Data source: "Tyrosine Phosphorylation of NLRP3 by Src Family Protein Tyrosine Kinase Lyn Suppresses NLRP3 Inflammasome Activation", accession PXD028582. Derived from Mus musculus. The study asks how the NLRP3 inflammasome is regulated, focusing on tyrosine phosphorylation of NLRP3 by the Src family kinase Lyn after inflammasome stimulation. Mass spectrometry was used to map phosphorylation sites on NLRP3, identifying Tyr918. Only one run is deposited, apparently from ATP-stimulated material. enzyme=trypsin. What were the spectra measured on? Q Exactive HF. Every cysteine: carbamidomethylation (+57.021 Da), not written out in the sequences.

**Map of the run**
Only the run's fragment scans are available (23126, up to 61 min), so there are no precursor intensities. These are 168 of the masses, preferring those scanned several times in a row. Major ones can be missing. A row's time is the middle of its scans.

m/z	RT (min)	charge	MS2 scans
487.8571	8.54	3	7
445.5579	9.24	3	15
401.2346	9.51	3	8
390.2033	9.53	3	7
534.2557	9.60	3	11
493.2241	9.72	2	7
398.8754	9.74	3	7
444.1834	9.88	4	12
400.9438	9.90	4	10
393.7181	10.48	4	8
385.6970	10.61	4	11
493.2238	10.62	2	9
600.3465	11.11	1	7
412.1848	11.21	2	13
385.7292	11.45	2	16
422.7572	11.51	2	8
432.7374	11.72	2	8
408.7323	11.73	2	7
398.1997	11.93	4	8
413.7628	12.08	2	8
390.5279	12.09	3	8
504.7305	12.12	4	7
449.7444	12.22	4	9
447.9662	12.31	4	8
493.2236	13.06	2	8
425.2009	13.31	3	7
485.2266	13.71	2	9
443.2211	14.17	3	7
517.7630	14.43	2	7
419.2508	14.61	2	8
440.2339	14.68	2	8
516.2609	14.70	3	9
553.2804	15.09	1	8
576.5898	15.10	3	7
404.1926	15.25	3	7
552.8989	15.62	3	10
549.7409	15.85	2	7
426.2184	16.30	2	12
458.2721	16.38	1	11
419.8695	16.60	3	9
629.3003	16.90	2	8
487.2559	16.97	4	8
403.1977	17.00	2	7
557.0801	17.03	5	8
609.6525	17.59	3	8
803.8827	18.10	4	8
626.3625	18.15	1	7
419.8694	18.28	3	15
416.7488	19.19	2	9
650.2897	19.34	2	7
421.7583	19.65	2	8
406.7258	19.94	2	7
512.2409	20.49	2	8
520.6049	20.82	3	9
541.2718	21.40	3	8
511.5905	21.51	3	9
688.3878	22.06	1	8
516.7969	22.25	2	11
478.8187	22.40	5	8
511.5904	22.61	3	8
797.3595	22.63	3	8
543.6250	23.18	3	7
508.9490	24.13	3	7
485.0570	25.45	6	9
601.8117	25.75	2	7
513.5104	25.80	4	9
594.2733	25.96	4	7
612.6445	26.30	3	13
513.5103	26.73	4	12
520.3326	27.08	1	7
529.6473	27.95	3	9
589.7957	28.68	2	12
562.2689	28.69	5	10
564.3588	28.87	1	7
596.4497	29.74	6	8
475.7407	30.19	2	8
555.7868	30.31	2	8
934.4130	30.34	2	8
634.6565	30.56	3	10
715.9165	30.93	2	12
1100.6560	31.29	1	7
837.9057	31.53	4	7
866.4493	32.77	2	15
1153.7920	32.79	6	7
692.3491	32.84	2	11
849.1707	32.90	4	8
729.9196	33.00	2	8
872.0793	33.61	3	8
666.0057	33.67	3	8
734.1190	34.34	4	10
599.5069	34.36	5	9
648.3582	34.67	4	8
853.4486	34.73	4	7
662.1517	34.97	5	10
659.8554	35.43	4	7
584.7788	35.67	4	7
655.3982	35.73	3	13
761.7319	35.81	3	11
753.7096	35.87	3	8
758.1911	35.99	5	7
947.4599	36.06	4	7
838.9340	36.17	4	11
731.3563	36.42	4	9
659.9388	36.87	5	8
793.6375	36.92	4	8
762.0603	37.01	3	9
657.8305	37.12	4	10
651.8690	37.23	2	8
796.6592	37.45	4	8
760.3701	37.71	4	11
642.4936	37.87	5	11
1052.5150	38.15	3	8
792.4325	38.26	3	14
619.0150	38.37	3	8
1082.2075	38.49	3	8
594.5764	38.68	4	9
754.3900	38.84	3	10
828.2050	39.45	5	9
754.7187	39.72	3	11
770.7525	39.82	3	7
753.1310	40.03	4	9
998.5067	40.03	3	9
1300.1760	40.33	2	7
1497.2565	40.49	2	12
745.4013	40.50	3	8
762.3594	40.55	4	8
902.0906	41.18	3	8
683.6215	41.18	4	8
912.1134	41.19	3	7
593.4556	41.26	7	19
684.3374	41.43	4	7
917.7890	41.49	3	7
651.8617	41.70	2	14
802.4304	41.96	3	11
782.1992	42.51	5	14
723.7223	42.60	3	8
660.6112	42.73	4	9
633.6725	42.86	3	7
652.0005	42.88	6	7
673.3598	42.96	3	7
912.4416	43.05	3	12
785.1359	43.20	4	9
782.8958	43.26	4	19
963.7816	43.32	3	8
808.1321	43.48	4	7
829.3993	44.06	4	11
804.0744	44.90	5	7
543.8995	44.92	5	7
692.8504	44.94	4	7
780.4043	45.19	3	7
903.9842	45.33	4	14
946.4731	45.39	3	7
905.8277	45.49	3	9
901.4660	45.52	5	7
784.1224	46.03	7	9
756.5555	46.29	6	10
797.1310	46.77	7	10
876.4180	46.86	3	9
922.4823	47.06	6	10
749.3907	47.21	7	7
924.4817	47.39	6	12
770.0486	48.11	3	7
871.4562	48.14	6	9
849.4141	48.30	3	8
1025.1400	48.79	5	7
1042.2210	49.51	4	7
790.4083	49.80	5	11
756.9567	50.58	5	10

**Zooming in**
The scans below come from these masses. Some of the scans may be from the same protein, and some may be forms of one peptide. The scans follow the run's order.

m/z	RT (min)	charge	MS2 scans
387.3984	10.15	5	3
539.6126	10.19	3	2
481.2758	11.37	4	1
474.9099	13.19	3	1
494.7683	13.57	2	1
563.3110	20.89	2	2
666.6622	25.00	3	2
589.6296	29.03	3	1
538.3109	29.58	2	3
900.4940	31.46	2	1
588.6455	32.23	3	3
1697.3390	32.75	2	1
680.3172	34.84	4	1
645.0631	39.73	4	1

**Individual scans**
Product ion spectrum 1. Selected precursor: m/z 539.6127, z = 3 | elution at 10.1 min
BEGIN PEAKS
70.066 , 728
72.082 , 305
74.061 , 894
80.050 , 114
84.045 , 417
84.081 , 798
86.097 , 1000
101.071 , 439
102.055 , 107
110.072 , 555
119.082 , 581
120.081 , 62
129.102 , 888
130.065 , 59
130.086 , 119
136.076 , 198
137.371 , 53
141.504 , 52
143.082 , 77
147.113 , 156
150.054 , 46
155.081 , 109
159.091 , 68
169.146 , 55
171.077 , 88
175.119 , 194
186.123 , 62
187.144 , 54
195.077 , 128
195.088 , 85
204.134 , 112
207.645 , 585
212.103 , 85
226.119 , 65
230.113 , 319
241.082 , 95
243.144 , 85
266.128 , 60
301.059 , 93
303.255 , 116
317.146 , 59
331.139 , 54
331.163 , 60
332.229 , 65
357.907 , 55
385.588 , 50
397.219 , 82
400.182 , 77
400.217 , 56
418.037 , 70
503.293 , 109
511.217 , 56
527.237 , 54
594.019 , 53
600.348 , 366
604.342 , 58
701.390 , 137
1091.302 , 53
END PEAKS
Ion assignments:
m/z 147.11: y1
m/z 74.06: y1 2+
m/z 204.13: y2
m/z 332.23: y3
m/z 503.29: y5
m/z 600.35: y6
m/z 230.11: b2
m/z 317.15: b3
m/z 129.10: y1-H2O
m/z 130.09: y1-NH3
m/z 186.12: y2-H2O
m/z 212.10: b2-H2O
m/z 400.18: b4-H2O
m/z 331.16: int. TQT
m/z 397.22: int. PGNK
m/z 70.07: immonium P
m/z 84.05: immonium E-H2O
m/z 84.08: immonium K-NH3
m/z 86.10: immonium L/I
m/z 101.07: immonium Q
m/z 102.06: immonium E
First choice: TQSTQTLQEPGNKGK
Confidence: near certain, 99%
Other possibilities: none
Protein: Paired immunoglobulin-like receptor B (Pirb, P97484)

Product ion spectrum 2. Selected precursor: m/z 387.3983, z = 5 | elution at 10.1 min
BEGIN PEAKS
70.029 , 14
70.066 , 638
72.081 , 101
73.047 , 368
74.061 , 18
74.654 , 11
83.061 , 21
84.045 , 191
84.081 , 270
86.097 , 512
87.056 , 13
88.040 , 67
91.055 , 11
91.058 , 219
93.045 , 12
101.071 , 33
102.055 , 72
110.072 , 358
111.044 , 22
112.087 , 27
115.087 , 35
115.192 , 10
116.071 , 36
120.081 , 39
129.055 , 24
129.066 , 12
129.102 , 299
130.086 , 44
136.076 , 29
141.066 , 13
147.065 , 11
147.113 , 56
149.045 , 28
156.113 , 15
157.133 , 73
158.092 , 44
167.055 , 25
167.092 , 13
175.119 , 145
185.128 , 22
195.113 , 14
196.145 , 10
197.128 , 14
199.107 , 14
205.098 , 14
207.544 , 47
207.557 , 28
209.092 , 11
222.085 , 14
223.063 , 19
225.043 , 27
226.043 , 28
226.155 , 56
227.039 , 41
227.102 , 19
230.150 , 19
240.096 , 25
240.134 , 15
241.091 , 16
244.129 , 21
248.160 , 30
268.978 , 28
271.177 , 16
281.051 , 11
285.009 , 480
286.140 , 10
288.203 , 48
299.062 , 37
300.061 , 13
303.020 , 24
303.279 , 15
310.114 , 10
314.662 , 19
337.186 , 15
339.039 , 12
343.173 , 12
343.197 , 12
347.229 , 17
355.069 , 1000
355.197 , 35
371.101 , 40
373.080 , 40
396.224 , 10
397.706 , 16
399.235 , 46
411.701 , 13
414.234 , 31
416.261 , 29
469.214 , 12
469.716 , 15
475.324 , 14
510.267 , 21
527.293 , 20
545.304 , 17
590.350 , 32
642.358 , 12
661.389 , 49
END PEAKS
Ion assignments:
m/z 175.12: y1
m/z 288.20: y2
m/z 416.26: y3
m/z 545.30: y4
m/z 642.36: y5
m/z 314.66: b5 2+
m/z 343.17: b6 2+
m/z 411.70: b7 2+
m/z 469.21: b8 2+
m/z 158.09: y1-NH3
m/z 271.18: y2-NH3
m/z 399.24: y3-NH3
m/z 527.29: y4-H2O
m/z 310.11: int. GHD
m/z 337.19: int. PKE-H2O
m/z 355.20: int. PKE
m/z 70.07: immonium P
m/z 84.05: immonium E-H2O
m/z 84.08: immonium K-NH3
m/z 86.10: immonium L/I
m/z 88.04: immonium D
m/z 101.07: immonium Q
m/z 102.06: immonium E
m/z 110.07: immonium H
m/z 112.09: immonium R-NH3
First choice: RRGEEGHDPKEPEQLR
Confidence: near certain, 99%
Other possibilities: none
Protein: Heterogeneous nuclear ribonucleoprotein A3 (Hnrnpa3, Q8BG05)

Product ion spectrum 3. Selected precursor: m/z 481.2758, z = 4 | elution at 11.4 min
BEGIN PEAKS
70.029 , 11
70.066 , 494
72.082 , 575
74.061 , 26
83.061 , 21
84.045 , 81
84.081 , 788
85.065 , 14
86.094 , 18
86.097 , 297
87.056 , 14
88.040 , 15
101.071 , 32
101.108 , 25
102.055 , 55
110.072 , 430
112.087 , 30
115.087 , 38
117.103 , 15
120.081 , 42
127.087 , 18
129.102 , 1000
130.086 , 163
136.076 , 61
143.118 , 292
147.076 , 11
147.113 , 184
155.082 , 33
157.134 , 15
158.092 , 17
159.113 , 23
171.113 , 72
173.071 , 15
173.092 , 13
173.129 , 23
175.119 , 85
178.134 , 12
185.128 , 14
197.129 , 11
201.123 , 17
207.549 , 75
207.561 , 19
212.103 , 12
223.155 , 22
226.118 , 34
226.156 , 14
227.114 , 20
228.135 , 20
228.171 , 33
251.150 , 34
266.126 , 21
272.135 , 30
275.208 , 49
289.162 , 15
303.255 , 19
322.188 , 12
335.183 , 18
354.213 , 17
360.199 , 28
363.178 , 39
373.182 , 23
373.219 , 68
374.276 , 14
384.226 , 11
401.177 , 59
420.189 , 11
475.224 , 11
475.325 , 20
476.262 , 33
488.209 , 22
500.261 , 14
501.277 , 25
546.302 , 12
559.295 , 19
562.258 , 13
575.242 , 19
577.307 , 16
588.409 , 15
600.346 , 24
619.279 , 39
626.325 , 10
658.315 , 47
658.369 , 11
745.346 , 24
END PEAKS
Ion assignments:
m/z 147.11: y1
m/z 74.06: y1 2+
m/z 275.21: y2
m/z 374.28: y3
m/z 475.33: y4
m/z 159.11: y4 3+
m/z 588.41: y5
m/z 171.11: b2
m/z 658.32: b6
m/z 745.35: b7
m/z 373.18: b7 2+
m/z 129.10: y1-H2O
m/z 130.09: y1-NH3
m/z 143.12: a2
m/z 127.09: int. PG-CO
m/z 155.08: int. PG
m/z 173.13: int. TV-CO
m/z 201.12: int. TV
m/z 223.16: int. HL-CO
m/z 226.12: int. PGA
m/z 226.16: int. KP
m/z 228.17: int. VK
m/z 251.15: int. HL
m/z 266.13: int. GAH
m/z 322.19: int. AHL
m/z 354.21: int. KPGA
m/z 363.18: int. PGAH
m/z 401.18: int. RED
m/z 476.26: int. PGAHL
m/z 488.21: int. SRED
m/z 577.31: int. PGAHLT
m/z 70.07: immonium P
m/z 72.08: immonium V
m/z 84.05: immonium E-H2O
m/z 84.08: immonium K-NH3
m/z 86.10: immonium L/I
m/z 88.04: immonium D
m/z 101.11: immonium K
m/z 102.06: immonium E
m/z 110.07: immonium H
m/z 112.09: immonium R-NH3
First choice: AVSREDSVKPGAHLTVKK
Confidence: very likely, 90%
Other possibilities: none
Protein: Heterogeneous nuclear ribonucleoprotein A3 (Hnrnpa3, Q8BG05)

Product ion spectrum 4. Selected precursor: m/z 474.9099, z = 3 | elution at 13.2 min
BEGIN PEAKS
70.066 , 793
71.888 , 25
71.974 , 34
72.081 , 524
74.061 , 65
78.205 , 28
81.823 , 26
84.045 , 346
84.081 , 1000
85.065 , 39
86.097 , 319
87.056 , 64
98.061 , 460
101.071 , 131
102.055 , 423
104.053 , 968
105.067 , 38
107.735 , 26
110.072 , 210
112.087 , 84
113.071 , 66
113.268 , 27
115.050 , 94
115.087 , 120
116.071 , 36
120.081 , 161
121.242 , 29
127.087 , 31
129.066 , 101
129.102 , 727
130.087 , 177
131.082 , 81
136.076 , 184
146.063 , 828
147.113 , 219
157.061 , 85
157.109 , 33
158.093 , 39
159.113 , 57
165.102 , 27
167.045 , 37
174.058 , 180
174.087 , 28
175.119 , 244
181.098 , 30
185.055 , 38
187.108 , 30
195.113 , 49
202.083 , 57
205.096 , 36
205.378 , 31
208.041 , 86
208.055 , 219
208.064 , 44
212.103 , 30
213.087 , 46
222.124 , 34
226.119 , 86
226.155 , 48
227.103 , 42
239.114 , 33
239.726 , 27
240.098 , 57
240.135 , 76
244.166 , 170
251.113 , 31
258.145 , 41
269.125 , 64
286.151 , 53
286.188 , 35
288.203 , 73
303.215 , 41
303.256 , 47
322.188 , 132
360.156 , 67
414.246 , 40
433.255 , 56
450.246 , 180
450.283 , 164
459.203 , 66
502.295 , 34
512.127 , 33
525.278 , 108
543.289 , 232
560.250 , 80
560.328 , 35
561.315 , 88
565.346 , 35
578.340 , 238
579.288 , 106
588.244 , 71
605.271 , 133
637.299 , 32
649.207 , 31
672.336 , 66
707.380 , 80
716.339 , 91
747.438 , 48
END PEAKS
Ion assignments:
m/z 147.11: y1
m/z 74.06: y1 2+
m/z 303.22: y2
m/z 450.28: y3
m/z 578.34: y4
m/z 707.38: y5
m/z 174.06: b1
m/z 459.20: b3
m/z 588.24: b4
m/z 716.34: b5
m/z 129.10: y1-H2O
m/z 130.09: y1-NH3
m/z 286.19: y2-NH3
m/z 433.26: y3-NH3
m/z 560.33: y4-H2O
m/z 561.32: y4-NH3
m/z 146.06: a1
m/z 560.25: a4
m/z 414.25: int. REK
m/z 543.29: int. EREK
m/z 84.05: immonium E-H2O
m/z 84.08: immonium K-NH3
m/z 101.07: immonium Q
m/z 102.06: immonium E
m/z 104.05: immonium M
m/z 112.09: immonium R-NH3
m/z 120.08: immonium F
First choice: [Acetyl]-MEREKEQFRK
Confidence: near certain, 99%
Other possibilities: none
Protein: a variant or close relative of Heterogeneous nuclear ribonucleoproteins A2/B1 (Hnrnpa2b1, O88569)

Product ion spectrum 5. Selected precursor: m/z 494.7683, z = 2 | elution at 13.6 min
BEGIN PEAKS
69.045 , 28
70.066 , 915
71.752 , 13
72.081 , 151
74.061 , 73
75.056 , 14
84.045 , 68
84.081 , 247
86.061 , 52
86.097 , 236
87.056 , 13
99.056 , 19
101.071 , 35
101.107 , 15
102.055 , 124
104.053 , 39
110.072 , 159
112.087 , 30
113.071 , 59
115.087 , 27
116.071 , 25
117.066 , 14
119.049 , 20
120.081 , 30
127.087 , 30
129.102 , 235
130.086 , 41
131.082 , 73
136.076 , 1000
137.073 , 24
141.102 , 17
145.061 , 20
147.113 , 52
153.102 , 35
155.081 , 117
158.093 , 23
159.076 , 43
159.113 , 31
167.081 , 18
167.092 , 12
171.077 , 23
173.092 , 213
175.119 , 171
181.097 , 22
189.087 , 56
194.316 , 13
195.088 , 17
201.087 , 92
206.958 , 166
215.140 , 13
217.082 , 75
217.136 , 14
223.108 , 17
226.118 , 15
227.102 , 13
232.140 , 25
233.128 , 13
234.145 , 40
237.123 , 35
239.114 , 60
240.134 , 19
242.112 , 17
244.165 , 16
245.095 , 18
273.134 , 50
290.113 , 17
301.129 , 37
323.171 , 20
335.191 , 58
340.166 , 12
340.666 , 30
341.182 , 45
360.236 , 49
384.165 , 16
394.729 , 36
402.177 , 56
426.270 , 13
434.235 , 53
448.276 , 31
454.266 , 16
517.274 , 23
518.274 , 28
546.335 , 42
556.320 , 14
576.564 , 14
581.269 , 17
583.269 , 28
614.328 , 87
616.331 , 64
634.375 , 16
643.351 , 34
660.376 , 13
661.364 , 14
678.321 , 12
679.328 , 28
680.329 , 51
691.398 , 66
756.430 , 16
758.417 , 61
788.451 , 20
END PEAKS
Ion assignments:
m/z 147.11: y1
m/z 234.15: y2
m/z 335.19: y3
m/z 448.28: y4
m/z 634.38: y6
m/z 691.40: y7
m/z 788.45: y8
m/z 394.73: y8 2+
m/z 201.09: b2
m/z 129.10: y1-H2O
m/z 130.09: y1-NH3
m/z 173.09: a2
m/z 242.11: int. PGS
m/z 341.18: int. PGSV
m/z 454.27: int. PGSVI
m/z 70.07: immonium P
m/z 72.08: immonium V
m/z 74.06: immonium T
m/z 84.05: immonium E-H2O
m/z 84.08: immonium K-NH3
m/z 86.10: immonium L/I
m/z 101.11: immonium K
m/z 102.06: immonium E
First choice: AEPGSVITSK
Confidence: near certain, 99%
Other possibilities: none
Protein: Paired immunoglobulin-like receptor B (Pirb, P97484)

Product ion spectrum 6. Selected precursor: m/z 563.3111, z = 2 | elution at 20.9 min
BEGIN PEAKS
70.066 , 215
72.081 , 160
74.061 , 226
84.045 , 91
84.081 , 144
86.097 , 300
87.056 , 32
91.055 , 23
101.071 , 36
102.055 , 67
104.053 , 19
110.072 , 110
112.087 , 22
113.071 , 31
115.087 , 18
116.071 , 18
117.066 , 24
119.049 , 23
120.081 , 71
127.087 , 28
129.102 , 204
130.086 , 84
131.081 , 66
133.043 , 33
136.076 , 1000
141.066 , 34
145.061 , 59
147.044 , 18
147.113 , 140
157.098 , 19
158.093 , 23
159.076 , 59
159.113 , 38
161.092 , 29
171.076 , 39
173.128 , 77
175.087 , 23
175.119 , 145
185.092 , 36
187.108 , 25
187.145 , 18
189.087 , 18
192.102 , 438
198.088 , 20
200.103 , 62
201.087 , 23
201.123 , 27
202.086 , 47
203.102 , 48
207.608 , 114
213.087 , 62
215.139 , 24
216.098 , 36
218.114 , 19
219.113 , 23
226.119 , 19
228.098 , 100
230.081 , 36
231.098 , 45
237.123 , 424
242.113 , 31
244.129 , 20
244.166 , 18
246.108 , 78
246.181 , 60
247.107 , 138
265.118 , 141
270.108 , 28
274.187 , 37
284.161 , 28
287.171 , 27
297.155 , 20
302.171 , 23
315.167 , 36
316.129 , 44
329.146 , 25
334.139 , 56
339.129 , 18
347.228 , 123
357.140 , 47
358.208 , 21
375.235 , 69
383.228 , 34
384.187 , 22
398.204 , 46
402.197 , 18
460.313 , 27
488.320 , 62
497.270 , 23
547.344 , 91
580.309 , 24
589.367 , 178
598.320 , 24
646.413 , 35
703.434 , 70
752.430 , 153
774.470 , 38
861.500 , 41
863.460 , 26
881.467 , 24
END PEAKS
Ion assignments:
m/z 147.11: y1
m/z 246.18: y2
m/z 347.23: y3
m/z 460.31: y4
m/z 547.34: y5
m/z 646.41: y6
m/z 703.43: y7
m/z 774.47: y8
m/z 861.50: y9
m/z 265.12: b2
m/z 129.10: y1-H2O
m/z 130.09: y1-NH3
m/z 247.11: b2-H2O
m/z 334.14: b3-H2O
m/z 237.12: a2
m/z 198.09: int. SAG-H2O
m/z 216.10: int. SAG
m/z 226.12: int. GVS-H2O
m/z 244.13: int. GVS
m/z 284.16: int. SIT-H2O
m/z 302.17: int. SIT
m/z 315.17: int. SAGV
m/z 72.08: immonium V
m/z 74.06: immonium T
m/z 84.08: immonium K-NH3
m/z 86.10: immonium L/I
m/z 136.08: immonium Y
First choice: YTSAGVSITVK
Confidence: near certain, 99%
Other possibilities: none
Protein: High affinity immunoglobulin gamma Fc receptor I (Fcgr1, P26151)

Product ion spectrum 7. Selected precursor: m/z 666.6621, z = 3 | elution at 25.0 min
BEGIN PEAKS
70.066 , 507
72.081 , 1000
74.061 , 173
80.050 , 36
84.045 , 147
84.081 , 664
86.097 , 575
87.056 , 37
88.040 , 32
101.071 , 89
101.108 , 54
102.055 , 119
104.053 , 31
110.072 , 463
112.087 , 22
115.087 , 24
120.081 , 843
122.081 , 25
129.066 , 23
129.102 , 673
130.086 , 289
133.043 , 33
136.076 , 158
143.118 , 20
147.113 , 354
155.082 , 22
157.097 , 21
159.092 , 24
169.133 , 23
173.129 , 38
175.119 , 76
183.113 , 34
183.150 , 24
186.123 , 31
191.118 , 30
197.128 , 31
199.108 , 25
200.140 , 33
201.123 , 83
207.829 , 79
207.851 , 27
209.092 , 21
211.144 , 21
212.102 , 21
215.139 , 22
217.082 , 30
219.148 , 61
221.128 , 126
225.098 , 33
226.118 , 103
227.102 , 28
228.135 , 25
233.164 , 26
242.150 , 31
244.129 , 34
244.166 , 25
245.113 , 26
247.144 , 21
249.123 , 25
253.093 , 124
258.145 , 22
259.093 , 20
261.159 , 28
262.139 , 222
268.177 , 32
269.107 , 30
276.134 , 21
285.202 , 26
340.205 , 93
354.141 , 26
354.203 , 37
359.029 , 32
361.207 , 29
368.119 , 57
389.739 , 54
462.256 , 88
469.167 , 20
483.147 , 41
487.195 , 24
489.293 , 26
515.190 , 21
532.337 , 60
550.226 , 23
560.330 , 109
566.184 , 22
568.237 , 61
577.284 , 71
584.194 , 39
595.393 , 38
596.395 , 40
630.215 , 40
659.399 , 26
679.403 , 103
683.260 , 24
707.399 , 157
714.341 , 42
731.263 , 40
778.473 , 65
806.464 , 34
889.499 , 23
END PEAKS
Ion assignments:
m/z 147.11: y1
m/z 74.06: y1 2+
m/z 262.14: y2
m/z 361.21: y3
m/z 462.26: y4
m/z 577.28: y5
m/z 714.34: y6
m/z 285.20: b2
m/z 489.29: b4
m/z 560.33: b5
m/z 707.40: b6
m/z 354.20: b6 2+
m/z 806.46: b7
m/z 129.10: y1-H2O
m/z 130.09: y1-NH3
m/z 244.13: y2-H2O
m/z 245.11: y2-NH3
m/z 268.18: b2-NH3
m/z 889.50: b8-H2O
m/z 101.11: a1
m/z 532.34: a5
m/z 679.40: a6
m/z 778.47: a7
m/z 173.13: int. VT-CO
m/z 183.11: int. VT-H2O
m/z 201.12: int. VT
m/z 217.08: int. DT
m/z 219.15: int. FV-CO
m/z 221.13: int. TF-CO
m/z 225.10: int. DH-CO
m/z 247.14: int. FV
m/z 249.12: int. TF
m/z 253.09: int. DH
m/z 276.13: int. GFA
m/z 354.14: int. HDT
m/z 368.12: int. DDH
m/z 469.17: int. DHDT
m/z 483.15: int. DDHD
m/z 515.19: int. FDDH
m/z 72.08: immonium V
m/z 84.08: immonium K-NH3
m/z 88.04: immonium D
m/z 110.07: immonium H
m/z 112.09: immonium R-NH3
m/z 120.08: immonium F
First choice: KRGFAFVTFDDHDTVDK
Confidence: near certain, 99%
Other possibilities: none
Protein: Heterogeneous nuclear ribonucleoprotein A3 (Hnrnpa3, Q8BG05)

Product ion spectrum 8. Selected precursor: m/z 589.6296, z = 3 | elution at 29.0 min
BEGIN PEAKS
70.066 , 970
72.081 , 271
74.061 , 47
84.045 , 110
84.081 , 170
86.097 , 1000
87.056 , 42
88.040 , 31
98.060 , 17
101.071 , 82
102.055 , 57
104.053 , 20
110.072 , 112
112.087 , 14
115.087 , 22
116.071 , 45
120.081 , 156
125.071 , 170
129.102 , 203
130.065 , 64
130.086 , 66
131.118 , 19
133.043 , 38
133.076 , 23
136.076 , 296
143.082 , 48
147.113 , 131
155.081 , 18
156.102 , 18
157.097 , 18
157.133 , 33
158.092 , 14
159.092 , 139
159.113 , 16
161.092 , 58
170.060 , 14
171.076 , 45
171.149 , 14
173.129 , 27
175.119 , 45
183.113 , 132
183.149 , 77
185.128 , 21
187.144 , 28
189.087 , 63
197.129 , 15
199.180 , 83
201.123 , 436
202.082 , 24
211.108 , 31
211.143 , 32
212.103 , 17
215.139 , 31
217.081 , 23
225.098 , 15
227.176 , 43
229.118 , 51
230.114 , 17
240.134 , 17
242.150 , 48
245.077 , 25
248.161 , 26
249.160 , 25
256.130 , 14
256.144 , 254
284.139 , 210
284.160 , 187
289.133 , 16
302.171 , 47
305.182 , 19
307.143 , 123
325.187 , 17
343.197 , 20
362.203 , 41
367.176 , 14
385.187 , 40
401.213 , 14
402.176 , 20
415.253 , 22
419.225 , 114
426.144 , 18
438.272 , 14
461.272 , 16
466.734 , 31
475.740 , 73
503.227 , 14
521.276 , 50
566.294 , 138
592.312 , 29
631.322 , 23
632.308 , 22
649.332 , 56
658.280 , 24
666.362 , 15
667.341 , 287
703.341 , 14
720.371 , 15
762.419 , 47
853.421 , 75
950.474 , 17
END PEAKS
Ion assignments:
m/z 147.11: y1
m/z 74.06: y1 2+
m/z 592.31: y5
m/z 720.37: y6
m/z 157.10: b3 2+
m/z 129.10: y1-H2O
m/z 130.09: y1-NH3
m/z 703.34: y6-NH3
m/z 70.07: immonium P
m/z 84.05: immonium Q-NH3
m/z 84.08: immonium K-NH3
m/z 86.10: immonium L/I
m/z 87.06: immonium N
m/z 88.04: immonium D
m/z 101.07: immonium Q
m/z 104.05: immonium M
m/z 120.08: immonium F
First choice: KSPDFNLTGSQSNMLK
Confidence: likely, 80%
Other possibilities: none
Protein: Glutamate receptor ionotropic, NMDA 2A (Grin2a, P35436), if the peptide is right
Apparently also in the isolation window: EVPWTFGGGTK, charge 2, m/z 589.80; its peaks: b2 229.12, y2 248.16, y3 305.18, y4 362.20, y5 419.23, y6 566.29, y7 667.34, y8 853.42, y9 950.47

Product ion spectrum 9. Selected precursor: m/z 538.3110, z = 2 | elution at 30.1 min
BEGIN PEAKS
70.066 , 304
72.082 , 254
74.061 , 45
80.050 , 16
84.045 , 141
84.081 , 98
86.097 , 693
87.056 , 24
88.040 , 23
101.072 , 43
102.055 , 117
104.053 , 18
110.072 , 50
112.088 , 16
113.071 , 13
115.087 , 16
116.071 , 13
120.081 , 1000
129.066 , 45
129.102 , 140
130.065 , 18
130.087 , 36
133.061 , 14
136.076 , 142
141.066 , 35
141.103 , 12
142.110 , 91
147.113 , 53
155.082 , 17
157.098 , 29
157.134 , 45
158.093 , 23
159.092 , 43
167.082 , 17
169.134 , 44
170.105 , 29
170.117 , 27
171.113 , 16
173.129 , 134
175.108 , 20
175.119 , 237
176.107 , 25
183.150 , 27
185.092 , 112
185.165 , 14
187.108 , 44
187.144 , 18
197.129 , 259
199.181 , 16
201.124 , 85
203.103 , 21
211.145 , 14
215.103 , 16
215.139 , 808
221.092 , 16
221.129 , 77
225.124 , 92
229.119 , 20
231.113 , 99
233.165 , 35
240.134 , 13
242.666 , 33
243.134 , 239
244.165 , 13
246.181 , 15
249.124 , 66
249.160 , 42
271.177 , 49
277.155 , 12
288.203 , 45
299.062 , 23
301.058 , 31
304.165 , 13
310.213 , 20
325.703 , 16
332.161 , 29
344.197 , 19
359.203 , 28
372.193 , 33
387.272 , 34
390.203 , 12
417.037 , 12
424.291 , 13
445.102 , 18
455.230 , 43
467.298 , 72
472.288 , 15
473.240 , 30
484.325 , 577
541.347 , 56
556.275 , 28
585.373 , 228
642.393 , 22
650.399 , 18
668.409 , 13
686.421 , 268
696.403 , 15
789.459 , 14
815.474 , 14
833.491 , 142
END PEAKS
Ion assignments:
m/z 175.12: y1
m/z 288.20: y2
m/z 387.27: y3
m/z 484.33: y4
m/z 242.67: y4 2+
m/z 585.37: y5
m/z 686.42: y6
m/z 833.49: y7
m/z 243.13: b2
m/z 390.20: b3
m/z 158.09: y1-NH3
m/z 271.18: y2-NH3
m/z 467.30: y4-NH3
m/z 668.41: y6-H2O
m/z 815.47: y7-H2O
m/z 225.12: b2-H2O
m/z 372.19: b3-H2O
m/z 473.24: b4-H2O
m/z 102.06: a1
m/z 215.14: a2
m/z 169.13: int. PV-CO
m/z 175.11: int. TT-CO
m/z 185.09: int. TT-H2O
m/z 197.13: int. PV
m/z 203.10: int. TT
m/z 221.13: int. FT-CO
m/z 231.11: int. FT-H2O
m/z 249.12: int. FT
m/z 310.21: int. PVL
m/z 70.07: immonium P
m/z 72.08: immonium V
m/z 74.06: immonium T
m/z 84.05: immonium E-H2O
m/z 86.10: immonium L/I
m/z 112.09: immonium R-NH3
m/z 120.08: immonium F
First choice: ELFTTPVLR
Confidence: near certain, 99%
Other possibilities: none
Protein: High affinity immunoglobulin gamma Fc receptor I (Fcgr1, P26151)

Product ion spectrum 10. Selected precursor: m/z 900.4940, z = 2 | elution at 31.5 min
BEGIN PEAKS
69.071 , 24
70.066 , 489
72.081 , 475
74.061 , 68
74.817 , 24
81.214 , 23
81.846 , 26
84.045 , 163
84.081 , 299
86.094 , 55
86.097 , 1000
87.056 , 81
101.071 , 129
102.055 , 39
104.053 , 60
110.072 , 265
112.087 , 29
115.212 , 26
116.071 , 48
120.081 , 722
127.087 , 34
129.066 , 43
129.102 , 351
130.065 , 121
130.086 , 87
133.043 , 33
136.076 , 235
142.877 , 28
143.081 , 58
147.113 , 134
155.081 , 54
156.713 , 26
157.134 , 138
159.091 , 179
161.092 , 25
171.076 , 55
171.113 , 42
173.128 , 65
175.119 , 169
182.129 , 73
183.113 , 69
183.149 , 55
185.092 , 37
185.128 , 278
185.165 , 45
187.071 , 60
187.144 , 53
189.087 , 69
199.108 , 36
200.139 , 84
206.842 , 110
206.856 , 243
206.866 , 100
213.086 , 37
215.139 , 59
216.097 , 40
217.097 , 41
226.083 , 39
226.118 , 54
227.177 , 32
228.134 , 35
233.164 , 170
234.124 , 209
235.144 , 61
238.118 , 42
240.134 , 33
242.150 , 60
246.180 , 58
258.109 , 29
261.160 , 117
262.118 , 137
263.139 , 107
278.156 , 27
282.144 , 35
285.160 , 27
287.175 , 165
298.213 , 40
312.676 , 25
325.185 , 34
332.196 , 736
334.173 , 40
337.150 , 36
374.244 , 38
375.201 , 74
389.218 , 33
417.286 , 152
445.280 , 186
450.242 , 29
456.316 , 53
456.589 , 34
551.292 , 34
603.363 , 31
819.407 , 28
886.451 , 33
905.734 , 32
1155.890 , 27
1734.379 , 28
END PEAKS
Ion assignments:
m/z 175.12: y1
m/z 450.24: y4
m/z 551.29: y5
m/z 886.45: y8
m/z 185.13: b2
m/z 332.20: b3
m/z 445.28: b4
m/z 157.13: a2
m/z 417.29: a4
m/z 374.24: int. LFI
m/z 70.07: immonium P
m/z 74.06: immonium T
m/z 86.10: immonium L/I
m/z 110.07: immonium H
m/z 112.09: immonium R-NH3
m/z 120.08: immonium F
First choice: ALFIIGPTTPTHTGAFR
Confidence: very likely, 90%
Other possibilities: none
Protein: Paired immunoglobulin-like receptor B (Pirb, P97484)

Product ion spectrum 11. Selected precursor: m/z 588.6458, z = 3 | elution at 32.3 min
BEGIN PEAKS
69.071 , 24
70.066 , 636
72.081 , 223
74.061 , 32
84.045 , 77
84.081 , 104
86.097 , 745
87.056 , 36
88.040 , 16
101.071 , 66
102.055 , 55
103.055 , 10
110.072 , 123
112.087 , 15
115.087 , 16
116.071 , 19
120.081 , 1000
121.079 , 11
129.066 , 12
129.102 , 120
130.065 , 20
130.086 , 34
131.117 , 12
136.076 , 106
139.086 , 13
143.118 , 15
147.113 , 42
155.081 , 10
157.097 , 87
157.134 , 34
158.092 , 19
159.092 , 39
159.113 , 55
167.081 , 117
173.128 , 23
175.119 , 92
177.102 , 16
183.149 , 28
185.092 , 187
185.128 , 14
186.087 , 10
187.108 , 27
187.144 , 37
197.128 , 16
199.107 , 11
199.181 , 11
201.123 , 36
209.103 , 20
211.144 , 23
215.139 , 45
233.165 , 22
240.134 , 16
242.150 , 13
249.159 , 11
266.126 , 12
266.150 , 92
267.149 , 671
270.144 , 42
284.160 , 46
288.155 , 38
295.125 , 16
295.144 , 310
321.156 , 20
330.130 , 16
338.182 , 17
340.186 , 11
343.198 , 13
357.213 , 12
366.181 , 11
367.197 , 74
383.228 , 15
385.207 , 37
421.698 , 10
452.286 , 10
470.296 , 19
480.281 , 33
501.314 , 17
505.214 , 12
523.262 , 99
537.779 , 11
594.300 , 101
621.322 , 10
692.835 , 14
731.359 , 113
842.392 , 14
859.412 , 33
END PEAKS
Ion assignments:
m/z 175.12: y1
m/z 338.18: y2
m/z 523.26: y4
m/z 594.30: y5
m/z 731.36: y6
m/z 366.18: y6 2+
m/z 859.41: y7
m/z 295.14: b2
m/z 158.09: y1-NH3
m/z 321.16: y2-NH3
m/z 842.39: y7-NH3
m/z 421.70: y7-NH3 2+
m/z 621.32: y11-H2O 2+
m/z 267.15: a2
m/z 129.07: int. AG
m/z 157.10: int. PS-CO
m/z 159.11: int. SV-CO
m/z 167.08: int. PS-H2O
m/z 173.13: int. VT-CO
m/z 183.15: int. IP-CO
m/z 185.09: int. PS
m/z 186.09: int. GQ
m/z 187.11: int. SV
m/z 187.14: int. TL-CO
m/z 197.13: int. TL-H2O
m/z 201.12: int. VT
m/z 209.10: int. HA
m/z 211.14: int. IP
m/z 215.14: int. TL
m/z 242.15: int. LQ
m/z 266.13: int. QH
m/z 266.15: int. PSV-H2O
m/z 270.14: int. SVT-H2O
m/z 284.16: int. PSV
m/z 288.16: int. SVT
m/z 343.20: int. TLQ
m/z 385.21: int. PSVT
m/z 70.07: immonium P
m/z 72.08: immonium V
m/z 74.06: immonium T
m/z 84.05: immonium Q-NH3
m/z 86.10: immonium L/I
m/z 101.07: immonium Q
m/z 110.07: immonium H
m/z 112.09: immonium R-NH3
m/z 120.08: immonium F
m/z 136.08: immonium Y
First choice: FFIPSVTLQHAGQYR
Confidence: near certain, 99%
Other possibilities: none
Protein: Paired immunoglobulin-like receptor B (Pirb, P97484)

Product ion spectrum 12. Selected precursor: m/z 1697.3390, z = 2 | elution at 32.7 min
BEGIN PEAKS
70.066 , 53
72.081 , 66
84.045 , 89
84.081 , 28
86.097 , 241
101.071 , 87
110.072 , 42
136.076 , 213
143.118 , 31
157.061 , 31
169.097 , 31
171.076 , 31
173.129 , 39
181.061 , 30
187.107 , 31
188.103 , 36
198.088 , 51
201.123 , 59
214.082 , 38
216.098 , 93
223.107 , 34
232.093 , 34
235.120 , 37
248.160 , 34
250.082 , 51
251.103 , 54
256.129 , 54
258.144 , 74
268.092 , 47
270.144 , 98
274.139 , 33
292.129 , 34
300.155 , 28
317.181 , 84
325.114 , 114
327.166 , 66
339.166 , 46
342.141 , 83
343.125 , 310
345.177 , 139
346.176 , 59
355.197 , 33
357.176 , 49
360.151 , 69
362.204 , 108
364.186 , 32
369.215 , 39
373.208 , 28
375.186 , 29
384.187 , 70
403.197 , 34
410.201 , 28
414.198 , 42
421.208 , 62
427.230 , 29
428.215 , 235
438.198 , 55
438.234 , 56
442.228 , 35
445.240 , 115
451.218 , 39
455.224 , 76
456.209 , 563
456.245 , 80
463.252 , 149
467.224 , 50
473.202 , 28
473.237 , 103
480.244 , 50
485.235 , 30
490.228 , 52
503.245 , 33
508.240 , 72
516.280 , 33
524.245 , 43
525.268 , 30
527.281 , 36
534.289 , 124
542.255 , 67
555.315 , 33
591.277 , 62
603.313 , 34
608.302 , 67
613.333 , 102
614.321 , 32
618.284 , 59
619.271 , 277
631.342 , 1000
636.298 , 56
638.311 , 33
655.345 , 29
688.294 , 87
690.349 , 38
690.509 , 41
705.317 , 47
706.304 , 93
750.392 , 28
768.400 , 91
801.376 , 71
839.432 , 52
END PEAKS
Ion assignments:
m/z 248.16: y2
m/z 362.20: y3
m/z 463.25: y4
m/z 534.29: y5
m/z 631.34: y6
m/z 768.40: y7
m/z 839.43: y8
m/z 216.10: b2
m/z 360.15: b4
m/z 473.24: b5
m/z 636.30: b6
m/z 345.18: y3-NH3
m/z 445.24: y4-H2O
m/z 516.28: y5-H2O
m/z 613.33: y6-H2O
m/z 750.39: y7-H2O
m/z 198.09: b2-H2O
m/z 342.14: b4-H2O
m/z 343.13: b4-NH3
m/z 455.22: b5-H2O
m/z 456.21: b5-NH3
m/z 618.28: b6-H2O
m/z 619.27: b6-NH3
m/z 705.32: b7-H2O
m/z 706.30: b7-NH3
m/z 101.07: a1
m/z 188.10: a2
m/z 608.30: a6
m/z 169.10: int. PA
m/z 173.13: int. SL-CO
m/z 187.11: int. SV
m/z 201.12: int. SL
m/z 214.08: int. SSG-H2O
m/z 223.11: int. YS-CO
m/z 232.09: int. SSG
m/z 235.12: int. HP
m/z 251.10: int. YS
m/z 256.13: int. SSV-H2O
m/z 258.14: int. SGL
m/z 270.14: int. PAT
m/z 274.14: int. SSV
m/z 346.18: int. LYS-H2O
m/z 364.19: int. LYS
m/z 373.21: int. SSVV
m/z 375.19: int. SLSS
m/z 384.19: int. PATN
m/z 421.21: int. SGLY
m/z 451.22: int. YSLS
m/z 485.24: int. PATNT
m/z 70.07: immonium P
m/z 72.08: immonium V
m/z 84.05: immonium Q-NH3
m/z 84.08: immonium K-NH3
m/z 86.10: immonium L/I
m/z 110.07: immonium H
m/z 136.08: immonium Y
First choice: QSSGLYSLSSVVSVTSSSQPVTCNVAHPATNTK
Confidence: very likely, 90%
Other possibilities: none

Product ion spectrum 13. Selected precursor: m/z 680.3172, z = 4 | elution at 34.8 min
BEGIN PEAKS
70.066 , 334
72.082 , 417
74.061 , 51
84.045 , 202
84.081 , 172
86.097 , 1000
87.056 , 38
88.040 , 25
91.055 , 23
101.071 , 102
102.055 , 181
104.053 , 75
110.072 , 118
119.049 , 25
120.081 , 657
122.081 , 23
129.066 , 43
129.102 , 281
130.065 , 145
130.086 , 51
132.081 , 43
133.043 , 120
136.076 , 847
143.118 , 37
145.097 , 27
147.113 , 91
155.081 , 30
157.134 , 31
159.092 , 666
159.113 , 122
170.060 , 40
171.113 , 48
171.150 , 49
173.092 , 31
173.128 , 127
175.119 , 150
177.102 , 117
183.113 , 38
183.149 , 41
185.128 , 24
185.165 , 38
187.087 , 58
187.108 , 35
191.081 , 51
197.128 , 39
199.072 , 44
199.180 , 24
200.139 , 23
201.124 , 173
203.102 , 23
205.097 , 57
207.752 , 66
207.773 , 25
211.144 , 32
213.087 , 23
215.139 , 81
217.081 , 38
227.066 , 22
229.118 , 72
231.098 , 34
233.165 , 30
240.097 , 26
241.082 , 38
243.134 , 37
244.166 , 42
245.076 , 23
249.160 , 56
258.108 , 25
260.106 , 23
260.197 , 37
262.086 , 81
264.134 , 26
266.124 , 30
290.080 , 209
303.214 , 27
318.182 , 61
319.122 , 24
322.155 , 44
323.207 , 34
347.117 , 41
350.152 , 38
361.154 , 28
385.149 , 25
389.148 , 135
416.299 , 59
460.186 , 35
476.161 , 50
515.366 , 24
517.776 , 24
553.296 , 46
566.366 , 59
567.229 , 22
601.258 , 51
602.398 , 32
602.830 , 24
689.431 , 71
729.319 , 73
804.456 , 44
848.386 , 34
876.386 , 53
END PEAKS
Ion assignments:
m/z 175.12: y1
m/z 303.21: y2
m/z 416.30: y3
m/z 515.37: y4
m/z 602.40: y5
m/z 689.43: y6
m/z 804.46: y7
m/z 517.78: y9 2+
m/z 553.30: y10 2+
m/z 602.83: y11 2+
m/z 601.26: b5
m/z 729.32: b7
m/z 876.39: b8
m/z 200.14: y3-NH3 2+
m/z 173.09: a2
m/z 848.39: a8
m/z 101.07: int. AG-CO
m/z 129.07: int. AG
m/z 143.12: int. VA-CO
m/z 159.11: int. SV-CO
m/z 171.11: int. VA
m/z 177.10: int. GF-CO
m/z 187.11: int. SV
m/z 201.12: int. EV-CO
m/z 203.10: int. TE-CO
m/z 205.10: int. GF
m/z 213.09: int. TE-H2O
m/z 217.08: int. ED-CO
m/z 227.07: int. ED-H2O
m/z 229.12: int. EV
m/z 231.10: int. TE
m/z 245.08: int. ED
m/z 262.09: int. CE-CO
m/z 290.08: int. CE
m/z 319.12: int. WC-CO
m/z 322.16: int. YW-CO
m/z 347.12: int. WC
m/z 350.15: int. YW
m/z 389.15: int. CEV
m/z 460.19: int. CEVA
m/z 476.16: int. WCE
m/z 72.08: immonium V
m/z 74.06: immonium T
m/z 84.05: immonium E-H2O
m/z 84.08: immonium K-NH3
m/z 86.10: immonium L/I
m/z 88.04: immonium D
m/z 102.06: immonium E
m/z 120.08: immonium F
m/z 133.04: immonium C(cam)
m/z 136.08: immonium Y
m/z 159.09: immonium W
First choice: AEREDAGFYWCEVATEDSSVLKR
Confidence: near certain, 99%
Other possibilities: none
Protein: High affinity immunoglobulin gamma Fc receptor I (Fcgr1, P26151)

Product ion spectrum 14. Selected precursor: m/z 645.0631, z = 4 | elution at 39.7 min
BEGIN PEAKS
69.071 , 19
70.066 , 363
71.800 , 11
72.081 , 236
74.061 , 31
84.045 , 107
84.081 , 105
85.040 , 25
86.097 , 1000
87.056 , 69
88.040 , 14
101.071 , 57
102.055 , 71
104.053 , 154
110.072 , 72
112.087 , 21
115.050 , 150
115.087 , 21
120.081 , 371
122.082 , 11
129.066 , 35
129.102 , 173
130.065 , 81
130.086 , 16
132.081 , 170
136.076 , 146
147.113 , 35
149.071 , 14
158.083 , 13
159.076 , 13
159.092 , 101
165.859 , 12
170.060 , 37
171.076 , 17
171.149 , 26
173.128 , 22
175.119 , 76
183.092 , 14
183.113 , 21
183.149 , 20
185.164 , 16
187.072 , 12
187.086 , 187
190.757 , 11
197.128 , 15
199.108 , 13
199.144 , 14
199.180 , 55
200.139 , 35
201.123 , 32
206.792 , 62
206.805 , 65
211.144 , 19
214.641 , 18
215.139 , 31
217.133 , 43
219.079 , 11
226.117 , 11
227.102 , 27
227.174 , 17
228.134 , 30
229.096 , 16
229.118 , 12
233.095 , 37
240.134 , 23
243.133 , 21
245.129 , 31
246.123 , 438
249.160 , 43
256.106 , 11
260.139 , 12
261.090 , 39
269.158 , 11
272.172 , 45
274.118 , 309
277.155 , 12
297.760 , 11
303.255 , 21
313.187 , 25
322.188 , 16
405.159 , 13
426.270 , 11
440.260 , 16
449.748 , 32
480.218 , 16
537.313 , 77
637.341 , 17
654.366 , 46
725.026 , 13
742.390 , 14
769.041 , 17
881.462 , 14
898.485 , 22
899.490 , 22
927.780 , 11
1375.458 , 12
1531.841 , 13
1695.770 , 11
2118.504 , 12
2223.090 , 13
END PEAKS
Ion assignments:
m/z 175.12: y1
m/z 272.17: y2
m/z 214.64: y3 2+
m/z 654.37: y5
m/z 898.49: y7
m/z 449.75: y7 2+
m/z 725.03: y18 3+
m/z 274.12: b2
m/z 405.16: b3
m/z 637.34: y5-NH3
m/z 881.46: y7-NH3
m/z 256.11: b2-H2O
m/z 246.12: a2
m/z 159.08: int. AD-CO
m/z 173.13: int. SL-CO
m/z 183.11: int. SL-H2O
m/z 187.07: int. AD
m/z 199.11: int. PE-CO
m/z 200.14: int. LN-CO
m/z 201.12: int. SL
m/z 217.13: int. FP-CO
m/z 227.10: int. PE
m/z 228.13: int. LN
m/z 233.10: int. ME-CO
m/z 245.13: int. FP
m/z 261.09: int. ME
m/z 70.07: immonium P
m/z 84.05: immonium E-H2O
m/z 86.10: immonium L/I
m/z 87.06: immonium N
m/z 88.04: immonium D
m/z 102.06: immonium E
m/z 104.05: immonium M
m/z 112.09: immonium R-NH3
m/z 120.08: immonium F
m/z 159.09: immonium W
m/z 899.49: y7 isotope
First choice: SWMEDSLNRADNIFPFPERPR
Confidence: very likely, 90%
Other possibilities: none
Protein: Cytoplasmic polyadenylation element-binding protein 4 (Cpeb4, Q7TN98)

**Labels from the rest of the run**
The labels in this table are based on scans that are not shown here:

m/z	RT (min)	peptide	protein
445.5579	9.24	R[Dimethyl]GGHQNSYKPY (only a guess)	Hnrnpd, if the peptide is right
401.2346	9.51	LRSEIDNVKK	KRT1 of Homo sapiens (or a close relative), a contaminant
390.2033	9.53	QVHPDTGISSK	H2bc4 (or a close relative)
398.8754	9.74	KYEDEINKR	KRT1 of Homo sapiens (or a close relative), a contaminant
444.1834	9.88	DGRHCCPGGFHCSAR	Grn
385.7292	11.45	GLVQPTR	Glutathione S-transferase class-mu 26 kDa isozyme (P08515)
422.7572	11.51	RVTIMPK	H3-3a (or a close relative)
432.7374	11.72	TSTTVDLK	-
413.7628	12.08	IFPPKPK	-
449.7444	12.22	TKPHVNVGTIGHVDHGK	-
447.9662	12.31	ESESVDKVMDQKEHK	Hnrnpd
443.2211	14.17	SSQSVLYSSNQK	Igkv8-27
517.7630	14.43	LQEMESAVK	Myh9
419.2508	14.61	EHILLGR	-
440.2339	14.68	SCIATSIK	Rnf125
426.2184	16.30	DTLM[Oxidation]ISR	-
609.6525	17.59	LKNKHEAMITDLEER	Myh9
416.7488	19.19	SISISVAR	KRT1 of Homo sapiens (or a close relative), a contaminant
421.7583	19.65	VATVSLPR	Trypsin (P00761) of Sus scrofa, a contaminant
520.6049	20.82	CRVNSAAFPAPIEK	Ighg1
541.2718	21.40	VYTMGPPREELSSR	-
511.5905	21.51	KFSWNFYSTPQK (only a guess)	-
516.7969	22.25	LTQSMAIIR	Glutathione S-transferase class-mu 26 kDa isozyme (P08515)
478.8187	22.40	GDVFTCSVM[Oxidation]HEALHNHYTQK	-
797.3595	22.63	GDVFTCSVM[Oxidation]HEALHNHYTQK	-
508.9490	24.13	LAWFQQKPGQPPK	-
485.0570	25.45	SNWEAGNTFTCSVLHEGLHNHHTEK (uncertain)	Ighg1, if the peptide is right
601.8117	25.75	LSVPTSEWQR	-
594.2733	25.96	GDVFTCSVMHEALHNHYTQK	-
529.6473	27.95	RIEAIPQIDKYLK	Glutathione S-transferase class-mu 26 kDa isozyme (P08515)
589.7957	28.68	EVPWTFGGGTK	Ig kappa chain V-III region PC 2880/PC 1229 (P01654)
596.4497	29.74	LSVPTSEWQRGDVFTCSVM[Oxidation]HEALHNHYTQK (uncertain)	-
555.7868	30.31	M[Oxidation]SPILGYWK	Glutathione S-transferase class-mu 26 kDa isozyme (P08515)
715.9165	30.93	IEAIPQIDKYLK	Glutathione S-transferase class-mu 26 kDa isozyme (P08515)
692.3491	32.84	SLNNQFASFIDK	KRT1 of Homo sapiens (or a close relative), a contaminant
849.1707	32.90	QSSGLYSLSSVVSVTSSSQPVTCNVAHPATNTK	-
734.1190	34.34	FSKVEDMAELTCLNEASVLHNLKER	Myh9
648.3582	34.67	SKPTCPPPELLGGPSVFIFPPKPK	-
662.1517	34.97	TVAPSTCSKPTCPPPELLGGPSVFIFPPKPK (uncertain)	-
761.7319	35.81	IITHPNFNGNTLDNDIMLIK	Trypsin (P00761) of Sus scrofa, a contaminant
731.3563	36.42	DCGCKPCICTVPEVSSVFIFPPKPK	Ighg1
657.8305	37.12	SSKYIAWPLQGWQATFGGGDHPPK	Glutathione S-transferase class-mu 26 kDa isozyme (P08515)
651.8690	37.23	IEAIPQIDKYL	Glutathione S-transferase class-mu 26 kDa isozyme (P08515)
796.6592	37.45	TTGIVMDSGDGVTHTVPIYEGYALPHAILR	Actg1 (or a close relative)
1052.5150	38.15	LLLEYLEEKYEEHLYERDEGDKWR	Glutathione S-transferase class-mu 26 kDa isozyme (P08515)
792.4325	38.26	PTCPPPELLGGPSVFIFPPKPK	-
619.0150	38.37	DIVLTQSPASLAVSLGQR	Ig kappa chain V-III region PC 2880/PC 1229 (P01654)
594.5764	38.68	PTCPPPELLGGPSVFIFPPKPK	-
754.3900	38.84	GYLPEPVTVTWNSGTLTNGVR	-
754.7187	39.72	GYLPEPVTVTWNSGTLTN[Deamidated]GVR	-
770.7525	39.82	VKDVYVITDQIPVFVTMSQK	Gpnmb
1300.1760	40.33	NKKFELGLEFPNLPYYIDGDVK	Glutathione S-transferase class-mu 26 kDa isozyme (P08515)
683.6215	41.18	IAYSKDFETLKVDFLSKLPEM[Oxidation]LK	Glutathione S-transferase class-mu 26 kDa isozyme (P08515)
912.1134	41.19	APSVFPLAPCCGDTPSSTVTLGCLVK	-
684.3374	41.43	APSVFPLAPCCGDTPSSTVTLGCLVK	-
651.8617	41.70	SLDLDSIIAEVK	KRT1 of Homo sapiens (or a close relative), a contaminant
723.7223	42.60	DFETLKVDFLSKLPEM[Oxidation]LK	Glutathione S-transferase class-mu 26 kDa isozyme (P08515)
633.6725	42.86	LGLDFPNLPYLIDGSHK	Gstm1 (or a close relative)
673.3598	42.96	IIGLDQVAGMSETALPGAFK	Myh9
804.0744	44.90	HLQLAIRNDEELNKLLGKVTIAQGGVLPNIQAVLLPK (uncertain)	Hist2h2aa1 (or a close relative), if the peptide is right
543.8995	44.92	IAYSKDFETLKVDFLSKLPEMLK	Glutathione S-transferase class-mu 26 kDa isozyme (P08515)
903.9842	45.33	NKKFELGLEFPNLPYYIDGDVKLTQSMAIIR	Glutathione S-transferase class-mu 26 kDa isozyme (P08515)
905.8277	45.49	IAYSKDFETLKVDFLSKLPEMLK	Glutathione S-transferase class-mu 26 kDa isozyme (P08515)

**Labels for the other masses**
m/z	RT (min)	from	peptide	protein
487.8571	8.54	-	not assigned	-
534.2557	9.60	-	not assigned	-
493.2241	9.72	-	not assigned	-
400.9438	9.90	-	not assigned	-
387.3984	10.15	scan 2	RRGEEGHDPKEPEQLR	Hnrnpa3
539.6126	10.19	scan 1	TQSTQTLQEPGNKGK	Pirb
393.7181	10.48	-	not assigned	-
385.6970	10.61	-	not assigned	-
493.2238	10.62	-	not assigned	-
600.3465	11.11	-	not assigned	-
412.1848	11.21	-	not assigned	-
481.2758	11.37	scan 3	AVSREDSVKPGAHLTVKK	Hnrnpa3
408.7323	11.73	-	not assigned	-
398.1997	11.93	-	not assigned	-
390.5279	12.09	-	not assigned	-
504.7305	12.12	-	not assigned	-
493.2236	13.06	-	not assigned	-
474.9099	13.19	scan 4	[Acetyl]-MEREKEQFRK	a variant or close relative of Hnrnpa2b1
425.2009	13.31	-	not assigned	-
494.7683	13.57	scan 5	AEPGSVITSK	Pirb
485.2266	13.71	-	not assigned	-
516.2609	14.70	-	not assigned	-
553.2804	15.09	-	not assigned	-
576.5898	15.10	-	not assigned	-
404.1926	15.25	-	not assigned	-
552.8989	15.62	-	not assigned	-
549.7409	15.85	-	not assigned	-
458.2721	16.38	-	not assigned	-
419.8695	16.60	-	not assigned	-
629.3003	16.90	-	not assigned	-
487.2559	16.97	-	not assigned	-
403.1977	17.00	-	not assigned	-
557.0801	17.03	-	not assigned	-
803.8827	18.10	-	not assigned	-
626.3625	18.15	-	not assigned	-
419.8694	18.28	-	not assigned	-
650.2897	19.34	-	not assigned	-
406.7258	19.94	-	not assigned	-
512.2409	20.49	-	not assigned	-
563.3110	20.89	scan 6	YTSAGVSITVK	Fcgr1
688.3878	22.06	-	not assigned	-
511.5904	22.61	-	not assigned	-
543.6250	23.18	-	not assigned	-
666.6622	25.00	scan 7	KRGFAFVTFDDHDTVDK	Hnrnpa3
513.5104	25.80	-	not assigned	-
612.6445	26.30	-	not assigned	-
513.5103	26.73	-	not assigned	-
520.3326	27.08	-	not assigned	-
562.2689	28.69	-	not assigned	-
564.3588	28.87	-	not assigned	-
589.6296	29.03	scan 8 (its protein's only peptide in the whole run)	KSPDFNLTGSQSNMLK (uncertain)	Grin2a, if the peptide is right (rests on one peptide)
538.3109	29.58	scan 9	ELFTTPVLR	Fcgr1
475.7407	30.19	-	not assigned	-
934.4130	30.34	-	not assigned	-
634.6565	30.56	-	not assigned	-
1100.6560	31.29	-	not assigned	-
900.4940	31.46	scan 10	ALFIIGPTTPTHTGAFR	Pirb
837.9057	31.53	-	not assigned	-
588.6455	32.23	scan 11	FFIPSVTLQHAGQYR	Pirb
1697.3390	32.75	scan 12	QSSGLYSLSSVVSVTSSSQPVTCNVAHPATNTK	-
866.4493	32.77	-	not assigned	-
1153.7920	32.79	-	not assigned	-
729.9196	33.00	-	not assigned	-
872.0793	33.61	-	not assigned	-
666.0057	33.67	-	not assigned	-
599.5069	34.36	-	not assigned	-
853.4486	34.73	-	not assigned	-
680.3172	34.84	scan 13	AEREDAGFYWCEVATEDSSVLKR	Fcgr1
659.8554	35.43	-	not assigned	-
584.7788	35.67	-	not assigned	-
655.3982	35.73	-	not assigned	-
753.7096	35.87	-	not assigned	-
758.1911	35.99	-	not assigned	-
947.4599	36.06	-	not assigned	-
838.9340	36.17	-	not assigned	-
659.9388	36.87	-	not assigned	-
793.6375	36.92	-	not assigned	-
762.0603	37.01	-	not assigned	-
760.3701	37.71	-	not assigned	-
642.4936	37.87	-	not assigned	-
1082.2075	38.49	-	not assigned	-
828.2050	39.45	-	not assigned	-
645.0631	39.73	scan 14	SWMEDSLNRADNIFPFPERPR	Cpeb4
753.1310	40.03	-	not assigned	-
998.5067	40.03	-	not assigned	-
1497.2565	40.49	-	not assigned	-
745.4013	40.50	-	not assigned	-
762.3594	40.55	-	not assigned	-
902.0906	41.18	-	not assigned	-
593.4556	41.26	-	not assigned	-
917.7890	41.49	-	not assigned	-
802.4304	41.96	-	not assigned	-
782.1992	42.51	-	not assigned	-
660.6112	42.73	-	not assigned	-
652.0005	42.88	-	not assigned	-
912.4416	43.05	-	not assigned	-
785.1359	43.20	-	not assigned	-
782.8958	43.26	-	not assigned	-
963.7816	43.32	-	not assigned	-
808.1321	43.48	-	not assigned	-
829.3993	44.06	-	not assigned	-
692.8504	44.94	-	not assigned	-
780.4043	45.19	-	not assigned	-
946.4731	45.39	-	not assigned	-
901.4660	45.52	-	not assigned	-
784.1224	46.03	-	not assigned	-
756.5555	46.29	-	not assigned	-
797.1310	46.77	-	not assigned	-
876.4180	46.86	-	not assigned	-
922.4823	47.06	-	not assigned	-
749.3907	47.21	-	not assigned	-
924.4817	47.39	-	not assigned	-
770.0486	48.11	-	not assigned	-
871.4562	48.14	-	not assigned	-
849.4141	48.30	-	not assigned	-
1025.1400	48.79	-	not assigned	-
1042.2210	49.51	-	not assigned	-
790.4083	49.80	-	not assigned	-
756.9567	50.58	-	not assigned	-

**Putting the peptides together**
- Scans 1, 5, 10 and 11: 4 peptides of Paired immunoglobulin-like receptor B (Pirb, P97484). These scans cover residues 230-239, 265-294 and 378-394 of its 841 residues.
- Scans 2, 3 and 7: 3 peptides of Heterogeneous nuclear ribonucleoprotein A3 (Hnrnpa3, Q8BG05). These scans cover residues 20-35, 110-127 and 166-182 of its 379 residues.
- Scans 6, 9 and 13: 3 peptides of High affinity immunoglobulin gamma Fc receptor I (Fcgr1, P26151). These scans cover residues 185-204 and 259-281 of its 404 residues.